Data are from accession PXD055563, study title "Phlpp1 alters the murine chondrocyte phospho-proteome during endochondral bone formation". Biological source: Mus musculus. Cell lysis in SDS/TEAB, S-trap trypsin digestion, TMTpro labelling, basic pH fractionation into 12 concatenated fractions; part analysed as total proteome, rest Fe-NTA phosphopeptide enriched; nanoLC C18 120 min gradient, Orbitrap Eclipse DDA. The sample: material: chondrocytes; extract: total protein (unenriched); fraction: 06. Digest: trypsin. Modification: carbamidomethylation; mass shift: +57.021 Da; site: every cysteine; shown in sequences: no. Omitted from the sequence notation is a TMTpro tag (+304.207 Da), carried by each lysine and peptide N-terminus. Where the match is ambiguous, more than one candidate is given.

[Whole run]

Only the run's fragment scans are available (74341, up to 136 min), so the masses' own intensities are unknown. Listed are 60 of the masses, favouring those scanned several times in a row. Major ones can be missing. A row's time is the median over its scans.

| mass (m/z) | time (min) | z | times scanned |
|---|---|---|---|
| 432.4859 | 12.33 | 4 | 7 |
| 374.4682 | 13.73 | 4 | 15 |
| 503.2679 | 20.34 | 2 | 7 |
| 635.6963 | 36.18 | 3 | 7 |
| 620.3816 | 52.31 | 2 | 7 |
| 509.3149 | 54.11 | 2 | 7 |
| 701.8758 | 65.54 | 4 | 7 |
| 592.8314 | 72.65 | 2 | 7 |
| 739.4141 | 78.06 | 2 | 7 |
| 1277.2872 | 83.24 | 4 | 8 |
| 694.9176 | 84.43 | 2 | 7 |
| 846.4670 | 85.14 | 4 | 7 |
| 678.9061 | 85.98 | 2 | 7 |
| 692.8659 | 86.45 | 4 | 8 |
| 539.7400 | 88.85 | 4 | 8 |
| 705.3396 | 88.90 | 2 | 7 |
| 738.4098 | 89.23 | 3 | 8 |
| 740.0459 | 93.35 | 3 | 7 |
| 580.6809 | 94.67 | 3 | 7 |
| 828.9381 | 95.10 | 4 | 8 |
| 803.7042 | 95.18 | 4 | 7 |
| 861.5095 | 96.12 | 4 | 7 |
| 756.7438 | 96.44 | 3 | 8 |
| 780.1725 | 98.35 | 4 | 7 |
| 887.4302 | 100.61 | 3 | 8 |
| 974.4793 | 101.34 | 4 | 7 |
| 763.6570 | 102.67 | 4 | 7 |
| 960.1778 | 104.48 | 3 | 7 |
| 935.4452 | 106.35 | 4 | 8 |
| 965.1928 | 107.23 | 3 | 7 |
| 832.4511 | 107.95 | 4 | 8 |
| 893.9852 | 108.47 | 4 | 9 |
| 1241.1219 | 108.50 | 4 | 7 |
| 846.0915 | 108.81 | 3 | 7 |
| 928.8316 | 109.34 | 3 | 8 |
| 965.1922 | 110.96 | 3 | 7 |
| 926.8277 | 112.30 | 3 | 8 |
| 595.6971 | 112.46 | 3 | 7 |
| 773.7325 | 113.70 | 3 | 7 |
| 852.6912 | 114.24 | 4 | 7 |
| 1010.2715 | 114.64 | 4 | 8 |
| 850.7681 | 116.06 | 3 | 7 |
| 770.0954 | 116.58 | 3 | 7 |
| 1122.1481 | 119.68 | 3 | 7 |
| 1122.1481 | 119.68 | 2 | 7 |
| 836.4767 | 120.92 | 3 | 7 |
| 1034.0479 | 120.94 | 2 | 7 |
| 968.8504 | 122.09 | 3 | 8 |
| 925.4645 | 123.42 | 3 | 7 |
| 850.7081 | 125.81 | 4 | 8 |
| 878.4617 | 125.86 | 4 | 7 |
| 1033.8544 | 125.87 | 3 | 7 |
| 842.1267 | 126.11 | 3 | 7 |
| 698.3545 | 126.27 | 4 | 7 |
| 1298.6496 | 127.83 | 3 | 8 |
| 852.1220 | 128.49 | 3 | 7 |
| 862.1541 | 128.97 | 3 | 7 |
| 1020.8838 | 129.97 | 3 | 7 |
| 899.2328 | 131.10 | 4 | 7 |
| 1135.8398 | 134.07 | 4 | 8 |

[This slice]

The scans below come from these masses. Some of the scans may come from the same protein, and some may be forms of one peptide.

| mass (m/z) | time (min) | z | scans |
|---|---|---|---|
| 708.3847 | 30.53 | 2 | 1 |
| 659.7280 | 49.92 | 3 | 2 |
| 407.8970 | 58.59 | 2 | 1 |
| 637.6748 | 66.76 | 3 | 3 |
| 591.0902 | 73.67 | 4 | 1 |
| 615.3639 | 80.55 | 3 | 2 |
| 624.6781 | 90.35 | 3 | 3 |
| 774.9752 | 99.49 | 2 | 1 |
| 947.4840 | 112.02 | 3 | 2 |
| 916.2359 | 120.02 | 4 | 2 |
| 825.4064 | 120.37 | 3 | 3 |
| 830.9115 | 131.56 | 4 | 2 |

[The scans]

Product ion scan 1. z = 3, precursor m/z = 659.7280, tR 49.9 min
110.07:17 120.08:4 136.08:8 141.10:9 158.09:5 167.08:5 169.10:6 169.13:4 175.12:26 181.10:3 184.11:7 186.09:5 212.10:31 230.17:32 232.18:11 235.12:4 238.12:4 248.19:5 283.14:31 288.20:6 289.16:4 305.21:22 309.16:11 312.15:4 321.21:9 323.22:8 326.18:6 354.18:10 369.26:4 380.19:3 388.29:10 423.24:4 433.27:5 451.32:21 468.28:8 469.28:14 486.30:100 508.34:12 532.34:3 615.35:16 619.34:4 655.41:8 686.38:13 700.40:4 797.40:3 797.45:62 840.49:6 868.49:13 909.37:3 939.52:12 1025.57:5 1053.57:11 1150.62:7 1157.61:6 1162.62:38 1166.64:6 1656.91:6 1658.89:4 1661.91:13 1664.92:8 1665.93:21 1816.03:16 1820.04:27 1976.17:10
Peak identities: y1 451.32; y2 508.34; y3 655.41; y5 840.49; y8 1025.57; b1^2+ 369.26; imm(F) 120.08; whole tag 305.21
Match: KQSGGAGQFGK, probability 90%
Protein: Elongation factor G, mitochondrial (Gfm1, Q8K0D5)

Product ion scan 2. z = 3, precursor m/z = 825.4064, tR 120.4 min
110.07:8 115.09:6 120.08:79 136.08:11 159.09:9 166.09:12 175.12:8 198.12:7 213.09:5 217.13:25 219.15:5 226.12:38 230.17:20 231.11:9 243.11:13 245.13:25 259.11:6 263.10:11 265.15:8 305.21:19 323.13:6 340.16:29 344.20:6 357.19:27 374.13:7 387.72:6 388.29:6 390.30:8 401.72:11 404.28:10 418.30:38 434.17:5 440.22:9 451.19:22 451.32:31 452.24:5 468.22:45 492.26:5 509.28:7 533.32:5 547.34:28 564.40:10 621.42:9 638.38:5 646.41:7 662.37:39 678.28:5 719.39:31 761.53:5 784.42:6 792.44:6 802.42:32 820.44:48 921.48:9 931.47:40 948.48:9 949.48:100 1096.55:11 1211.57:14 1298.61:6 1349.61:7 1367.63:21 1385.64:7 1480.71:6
Peak identities: y1 166.09; y2 265.15; y4 509.28; b1 418.30; b2 547.34; b3 662.37; b4 719.39; b5 820.44; b6 949.48; b7 1096.55; b8 1211.57; b9 1298.61; b10 1385.64; b5-18 802.42; b6-18 931.47; b10-18 1367.63; b11-18 1480.71; a1 390.30; a5 792.44; a6 921.48; PQ-28 internal 198.12; PF-28 internal 217.13; PQ internal 226.12; QN internal 243.11; PF internal 245.13; FD internal 263.10; PQN internal 340.16; PFV internal 344.20; PQNQ internal 468.22; imm(F) 120.08; whole tag 305.21
Match: LEDGTEFDSSLPQNQPFVF, probability 99%
Protein: Peptidyl-prolyl cis-trans isomerase FKBP2 (Fkbp2, P45878)

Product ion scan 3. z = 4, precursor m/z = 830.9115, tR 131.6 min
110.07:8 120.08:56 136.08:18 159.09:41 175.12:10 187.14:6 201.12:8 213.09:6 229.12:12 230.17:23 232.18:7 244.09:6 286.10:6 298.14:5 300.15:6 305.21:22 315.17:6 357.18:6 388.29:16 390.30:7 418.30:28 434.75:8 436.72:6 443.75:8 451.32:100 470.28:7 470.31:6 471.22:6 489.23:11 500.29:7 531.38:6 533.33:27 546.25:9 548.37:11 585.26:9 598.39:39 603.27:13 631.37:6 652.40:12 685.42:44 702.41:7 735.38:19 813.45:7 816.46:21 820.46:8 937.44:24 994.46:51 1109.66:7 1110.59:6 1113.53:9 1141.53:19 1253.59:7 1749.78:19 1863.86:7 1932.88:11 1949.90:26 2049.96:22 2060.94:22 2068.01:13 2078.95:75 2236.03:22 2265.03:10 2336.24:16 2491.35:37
Peak identities: y1 451.32; y2 598.39; y3 685.42; y4 816.46; b1 418.30; b2 533.33; b4 735.38; b6 937.44; b7 994.46; b8 1141.53; b13 1749.78; b15 1949.90; a1 390.30; a8 1113.53; LS internal 201.12; NE internal 244.09; NEL internal 357.18; imm(F) 120.08; imm(W) 159.09; whole tag 305.21
Match: IDSDSDGFLTENELSQWIQMSFK with a sodium ion in place of a proton (+21.982 Da); the site is not settled, probability 90%
Protein: Reticulocalbin-2 (Rcn2, Q8BP92)

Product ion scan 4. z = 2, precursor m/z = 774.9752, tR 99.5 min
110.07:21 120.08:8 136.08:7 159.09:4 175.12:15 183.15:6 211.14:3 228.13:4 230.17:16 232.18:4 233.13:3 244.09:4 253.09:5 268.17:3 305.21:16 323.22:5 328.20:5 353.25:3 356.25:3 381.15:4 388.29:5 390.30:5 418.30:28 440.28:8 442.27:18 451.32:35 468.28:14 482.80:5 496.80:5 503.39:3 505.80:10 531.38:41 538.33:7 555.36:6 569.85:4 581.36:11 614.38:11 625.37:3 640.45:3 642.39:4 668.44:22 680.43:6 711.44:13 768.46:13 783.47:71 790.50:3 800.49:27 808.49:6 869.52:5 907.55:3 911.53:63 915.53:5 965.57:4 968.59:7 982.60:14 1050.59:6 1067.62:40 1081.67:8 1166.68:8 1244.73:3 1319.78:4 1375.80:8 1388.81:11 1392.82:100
Peak identities: y1 175.12; y5 555.36; y6 642.39; y8 869.52; y9 968.59; y10 1081.67; b1 468.28; b2 581.36; b3 680.43; b4 808.49; b5 907.55; y3-17 328.20; y5-17 538.33; y6-17 625.37; a1 440.28; imm(Y) 136.08; whole tag 305.21
Match: YIVQVSPLGIR, probability 90%
Protein: Cleavage and polyadenylation specificity factor subunit 1 (Cpsf1, Q9EPU4)
Looks chimeric with: LLHDQVGVIQFGPYK, 3+, precursor 774.79. Ions: y1 451.32; b2 531.38; y2 614.38; b3 668.44; y3 711.44; y4 768.46; b4 783.47; b5 911.53; y5 915.53; b7 1067.62; b8 1166.68

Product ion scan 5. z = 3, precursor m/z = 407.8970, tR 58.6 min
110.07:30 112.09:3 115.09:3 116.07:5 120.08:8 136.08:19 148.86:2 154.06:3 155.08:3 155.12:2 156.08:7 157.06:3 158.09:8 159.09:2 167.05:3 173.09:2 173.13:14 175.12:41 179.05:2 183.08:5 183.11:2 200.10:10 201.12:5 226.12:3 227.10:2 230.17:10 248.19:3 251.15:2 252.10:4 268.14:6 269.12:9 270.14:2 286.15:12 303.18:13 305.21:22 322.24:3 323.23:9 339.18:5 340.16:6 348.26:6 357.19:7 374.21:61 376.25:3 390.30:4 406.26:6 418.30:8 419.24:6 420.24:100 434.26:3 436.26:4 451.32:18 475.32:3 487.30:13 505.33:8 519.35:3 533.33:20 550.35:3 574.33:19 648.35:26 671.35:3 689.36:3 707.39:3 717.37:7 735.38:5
Peak identities: y1 175.12; y2 303.18; y3 374.21; y4 487.30; y5 574.33; y6 689.36; b1 420.24; b2 533.33; b3 648.35; b4 735.38; y1-17 158.09; y2-17 286.15; y3-17 357.19; y6-18 671.35; b4-18 717.37; a2 505.33; a4 707.39; SL-28 internal 173.13; SL-18 internal 183.11; AQ internal 200.10; SL internal 201.12; imm(R-17) 112.09; whole tag 305.21
Match: DIDSLAQR, probability 99%
Protein: Protein ERGIC-53 (Lman1, Q9D0F3)

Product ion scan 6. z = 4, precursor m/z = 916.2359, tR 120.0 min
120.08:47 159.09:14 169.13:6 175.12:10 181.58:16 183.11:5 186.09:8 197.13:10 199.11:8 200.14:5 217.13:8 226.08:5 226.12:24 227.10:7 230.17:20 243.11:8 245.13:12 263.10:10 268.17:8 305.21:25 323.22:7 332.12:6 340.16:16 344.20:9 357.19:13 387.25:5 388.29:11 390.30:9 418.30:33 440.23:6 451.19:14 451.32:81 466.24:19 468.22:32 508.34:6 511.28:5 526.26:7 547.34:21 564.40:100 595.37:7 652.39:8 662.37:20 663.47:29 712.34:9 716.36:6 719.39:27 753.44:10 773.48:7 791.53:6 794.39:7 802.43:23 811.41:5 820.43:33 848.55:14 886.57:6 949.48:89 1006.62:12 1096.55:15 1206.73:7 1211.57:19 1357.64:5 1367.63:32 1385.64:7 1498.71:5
Compared with scan 2, this peptide measures about 1187.72 Da heavier. Recurring here: scan 2's b2, b3, b4, b5, b6, b7, b8 and b10.
Peak identities: y1 451.32; y2 564.40; y3 663.47; y4 791.53; y5 848.55; y7 1006.62; y9 1206.73; b1 418.30; b2 547.34; b3 662.37; b4 719.39; b5 820.43; b6 949.48; b7 1096.55; b8 1211.57; b10 1385.64; b11 1498.71; b5-18 802.43; b10-18 1367.63; a1 390.30; a10 1357.64; GQ internal 186.09; PF-28 internal 217.13; PQ internal 226.12; QN internal 243.11; PF internal 245.13; FD internal 263.10; PQN internal 340.16; PFV internal 344.20; PQNQ internal 468.22; PQNQPF internal 712.34; imm(F) 120.08; whole tag 305.21
Match: LEDGTEFDSSLPQNQPFVFSLGTGQVIK, probability 99%
Protein: Peptidyl-prolyl cis-trans isomerase FKBP2 (Fkbp2, P45878)

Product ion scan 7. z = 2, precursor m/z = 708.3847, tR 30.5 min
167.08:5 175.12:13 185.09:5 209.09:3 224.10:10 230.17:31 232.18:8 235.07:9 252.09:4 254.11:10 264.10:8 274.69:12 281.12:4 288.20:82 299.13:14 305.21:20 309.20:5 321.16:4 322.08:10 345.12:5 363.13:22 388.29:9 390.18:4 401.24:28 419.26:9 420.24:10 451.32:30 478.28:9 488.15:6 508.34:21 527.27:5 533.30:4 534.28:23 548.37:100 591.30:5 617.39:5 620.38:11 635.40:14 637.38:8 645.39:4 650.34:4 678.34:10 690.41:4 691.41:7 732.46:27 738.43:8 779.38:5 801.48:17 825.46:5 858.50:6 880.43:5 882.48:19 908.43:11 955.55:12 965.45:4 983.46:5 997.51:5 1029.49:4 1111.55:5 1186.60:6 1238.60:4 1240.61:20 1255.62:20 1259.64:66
Peak identities: y1 451.32; y2 508.34; y3 637.38; y4 738.43; y5 825.46; y6 882.48; y7 997.51; b1 419.26; b2 534.28; b3 591.30; b4 678.34; b5 779.38; b6 908.43; b7 965.45; a4 650.34; a6 880.43; whole tag 305.21
Match: NDGSTEGK, probability 99%
Protein: Cleavage and polyadenylation specificity factor subunit 1 (Cpsf1, Q9EPU4)

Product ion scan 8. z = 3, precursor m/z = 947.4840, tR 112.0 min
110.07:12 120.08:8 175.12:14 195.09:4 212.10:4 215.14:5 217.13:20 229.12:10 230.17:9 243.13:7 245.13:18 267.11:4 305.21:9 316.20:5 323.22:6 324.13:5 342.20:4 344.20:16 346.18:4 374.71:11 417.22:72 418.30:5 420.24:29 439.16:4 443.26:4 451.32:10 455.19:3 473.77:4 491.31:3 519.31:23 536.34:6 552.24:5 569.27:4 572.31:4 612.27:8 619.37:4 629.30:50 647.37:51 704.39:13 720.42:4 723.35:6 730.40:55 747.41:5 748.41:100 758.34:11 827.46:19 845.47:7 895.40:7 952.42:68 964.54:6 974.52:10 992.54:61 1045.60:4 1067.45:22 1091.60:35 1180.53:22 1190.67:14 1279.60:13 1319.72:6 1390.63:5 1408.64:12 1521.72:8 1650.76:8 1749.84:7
Peak identities: y1 175.12; y4 417.22; y6 629.30; y7 758.34; y8 895.40; y9 952.42; y10 1067.45; y11 1180.53; y12 1279.60; y13 1408.64; y14 1521.72; y15 1650.76; y16 1749.84; b1 420.24; b2 519.31; b3 647.37; b4 748.41; b5 845.47; b6 992.54; b7 1091.60; b8 1190.67; b9 1319.72; y6-17 612.27; y13-18 1390.63; b4-18 730.40; b5-18 827.46; b6-18 974.52; a2 491.31; a3 619.37; a4 720.42; a6 964.54; GH internal 195.09; EL-28 internal 215.14; PF-28 internal 217.13; VE internal 229.12; EL internal 243.13; PF internal 245.13; HE internal 267.11; GHE internal 324.13; VEL internal 342.20; PFV internal 344.20; TPF internal 346.18; DGHE internal 439.16; PFVV internal 443.26; PDGGQ internal 455.19; PFVVE internal 572.31; imm(H) 110.07; imm(F) 120.08; whole tag 305.21
Match: DVQTPFVVELEVLDGHEPDGGQR, probability 99%
Protein: Acyl-coenzyme A thioesterase 1 (Acot1, O55137) (or a close relative)

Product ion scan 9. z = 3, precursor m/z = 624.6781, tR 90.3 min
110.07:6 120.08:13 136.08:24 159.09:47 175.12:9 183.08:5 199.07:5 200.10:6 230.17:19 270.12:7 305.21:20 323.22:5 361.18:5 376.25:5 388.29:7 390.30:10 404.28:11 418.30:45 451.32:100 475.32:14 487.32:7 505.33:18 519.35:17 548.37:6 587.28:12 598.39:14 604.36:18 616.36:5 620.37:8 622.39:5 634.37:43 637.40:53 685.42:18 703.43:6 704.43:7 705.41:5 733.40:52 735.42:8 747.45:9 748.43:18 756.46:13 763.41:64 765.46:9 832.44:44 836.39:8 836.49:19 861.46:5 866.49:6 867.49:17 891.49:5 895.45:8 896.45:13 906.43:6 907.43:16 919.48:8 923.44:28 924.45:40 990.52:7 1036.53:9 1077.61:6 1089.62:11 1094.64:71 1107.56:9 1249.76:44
Peak identities: y1 451.32; y2 637.40; y3 765.46; y4 836.49; b1 418.30; b2 505.33; b3 634.37; b4 763.41; b5 923.44; b6 1036.53; b7 1107.56; y2-17 620.37; y3-18 747.45; y3-17 748.43; b2-18 487.32; b3-18 616.36; a1 390.30; a4 735.42; a5 895.45; AQ internal 200.10; imm(W) 159.09; whole tag 305.21
Match: ISEECIAQWK, probability 99%
Protein: Tyrosine--tRNA ligase, cytoplasmic (Yars1, Q91WQ3)
Looks chimeric with: ITPSYVAFTPEGER, 3+, precursor 624.33. Ions: y1 175.12; y3 361.18; b2 519.35; y5 587.28; b4 703.43; b5 866.49; y8 906.43

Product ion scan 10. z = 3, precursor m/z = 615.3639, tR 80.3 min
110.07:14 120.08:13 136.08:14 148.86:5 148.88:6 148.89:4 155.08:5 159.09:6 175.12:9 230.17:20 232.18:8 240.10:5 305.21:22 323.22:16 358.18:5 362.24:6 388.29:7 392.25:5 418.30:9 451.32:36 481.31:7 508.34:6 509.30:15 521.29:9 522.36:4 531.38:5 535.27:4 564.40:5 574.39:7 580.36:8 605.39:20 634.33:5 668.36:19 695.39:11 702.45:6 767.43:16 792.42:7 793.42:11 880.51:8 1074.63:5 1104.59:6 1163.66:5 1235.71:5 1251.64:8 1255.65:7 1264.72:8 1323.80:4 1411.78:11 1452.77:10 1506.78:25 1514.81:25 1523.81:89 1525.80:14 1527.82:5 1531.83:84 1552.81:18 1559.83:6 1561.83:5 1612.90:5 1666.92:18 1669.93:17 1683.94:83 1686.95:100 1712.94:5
Peak identities: y1 451.32; y2 580.36; y3 695.39; y8 1323.80; b1 392.25; b2 521.29; b3 668.36; b4 767.43; b5 880.51; b8 1264.72; imm(F) 120.08; whole tag 305.21
Match: SEFVILRDEK, probability 90%
Protein: Tyrosine--tRNA ligase, cytoplasmic (Yars1, Q91WQ3)

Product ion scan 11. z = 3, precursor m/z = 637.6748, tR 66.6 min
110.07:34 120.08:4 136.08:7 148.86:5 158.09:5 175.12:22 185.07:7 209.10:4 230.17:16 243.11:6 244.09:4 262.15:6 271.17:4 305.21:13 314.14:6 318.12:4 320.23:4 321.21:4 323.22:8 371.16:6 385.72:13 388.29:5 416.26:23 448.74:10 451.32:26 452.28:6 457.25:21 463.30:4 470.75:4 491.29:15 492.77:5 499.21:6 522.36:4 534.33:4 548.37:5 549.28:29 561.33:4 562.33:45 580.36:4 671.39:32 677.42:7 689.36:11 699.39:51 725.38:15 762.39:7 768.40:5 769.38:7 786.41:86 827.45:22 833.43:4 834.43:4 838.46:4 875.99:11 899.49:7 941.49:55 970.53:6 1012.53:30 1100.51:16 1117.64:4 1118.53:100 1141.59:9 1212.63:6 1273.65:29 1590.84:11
Peak identities: y1 175.12; y3 416.26; y6 689.36; y7 786.41; y8 899.49; y9 970.53; y11 1141.59; y12 1212.63; b1 491.29; b2 562.33; b3 699.39; b4^2+ 385.72; b5 827.45; b6 941.49; b7 1012.53; y1-17 158.09; y7-18 768.40; y7-17 769.38; a1 463.30; a2 534.33; a3 671.39; AH internal 209.10; AGN internal 243.11; DQ internal 244.09; AGNA internal 314.14; PSAD internal 371.16; PSADQ internal 499.21; imm(H) 110.07; whole tag 305.21
Match: WAHAGNAIPSADQIR, probability 99%
Protein: Protein ERGIC-53 (Lman1, Q9D0F3)

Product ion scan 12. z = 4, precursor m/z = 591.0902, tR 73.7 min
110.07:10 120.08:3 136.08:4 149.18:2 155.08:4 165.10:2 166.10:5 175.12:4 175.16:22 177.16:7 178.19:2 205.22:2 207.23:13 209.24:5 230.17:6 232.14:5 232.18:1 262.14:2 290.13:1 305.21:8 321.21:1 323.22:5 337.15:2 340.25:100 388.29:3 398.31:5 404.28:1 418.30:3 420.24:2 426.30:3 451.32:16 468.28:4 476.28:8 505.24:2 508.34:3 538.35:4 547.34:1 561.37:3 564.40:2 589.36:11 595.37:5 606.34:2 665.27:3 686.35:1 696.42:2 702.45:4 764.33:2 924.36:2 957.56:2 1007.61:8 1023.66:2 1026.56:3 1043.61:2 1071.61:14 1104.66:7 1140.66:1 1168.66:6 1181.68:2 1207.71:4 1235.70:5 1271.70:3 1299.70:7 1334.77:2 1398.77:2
Peak identities: y1 451.32; y2 538.35; y3 595.37; y4 696.42; b5 957.56; b6 1071.61; b7 1168.66; b8 1299.70; b9 1398.77; b6-64 1007.61; b7-64 1104.66; b8-64 1235.70; b9-64 1334.77; a6 1043.61; a7 1140.66; a8 1271.70; imm(H) 110.07; whole tag 305.21
Match: RVHLM[Oxidation]NPMVPGLTGSK, probability 98%
Protein: Tyrosine--tRNA ligase, cytoplasmic (Yars1, Q91WQ3)

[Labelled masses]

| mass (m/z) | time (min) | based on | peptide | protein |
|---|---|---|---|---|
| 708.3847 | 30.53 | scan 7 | NDGSTEGK | Cpsf1 |
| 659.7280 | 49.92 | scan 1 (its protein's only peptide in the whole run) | KQSGGAGQFGK | Gfm1 (rests on one peptide) |
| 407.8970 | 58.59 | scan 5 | DIDSLAQR | Lman1 |
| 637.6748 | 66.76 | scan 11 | WAHAGNAIPSADQIR | Lman1 |
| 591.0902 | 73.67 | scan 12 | RVHLM[Oxidation]NPMVPGLTGSK | Yars1 |
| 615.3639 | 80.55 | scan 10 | SEFVILRDEK | Yars1 |
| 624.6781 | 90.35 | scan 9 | ISEECIAQWK | Yars1 |
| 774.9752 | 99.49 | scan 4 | YIVQVSPLGIR | Cpsf1 |
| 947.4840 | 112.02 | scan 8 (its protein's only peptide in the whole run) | DVQTPFVVELEVLDGHEPDGGQR | Acot1 (or a close relative) (rests on one peptide) |
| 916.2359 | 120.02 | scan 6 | LEDGTEFDSSLPQNQPFVFSLGTGQVIK | Fkbp2 |
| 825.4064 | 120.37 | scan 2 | LEDGTEFDSSLPQNQPFVF | Fkbp2 |
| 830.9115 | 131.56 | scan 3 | IDSDSDGFLTENELSQWIQMSFK plus a sodium ion in place of a proton (+21.982 Da), site not determined | Rcn2 |

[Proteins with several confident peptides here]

- Scans 2 and 6: 2 peptides of Peptidyl-prolyl cis-trans isomerase FKBP2 (Fkbp2, P45878). These scans cover residues 58-85 of its 140 residues.
- Scans 4 and 7: 2 peptides of Cleavage and polyadenylation specificity factor subunit 1 (Cpsf1, Q9EPU4). These scans cover residues 53-60 and 615-625 of its 1441 residues.
- Scans 5 and 11: 2 peptides of Protein ERGIC-53 (Lman1, Q9D0F3). These scans cover residues 75-89 and 456-463 of its 517 residues.
- Scans 9, 10 and 12: 3 peptides of Tyrosine--tRNA ligase, cytoplasmic (Yars1, Q91WQ3). These scans cover residues 207-222, 273-282 and 497-506 of its 528 residues.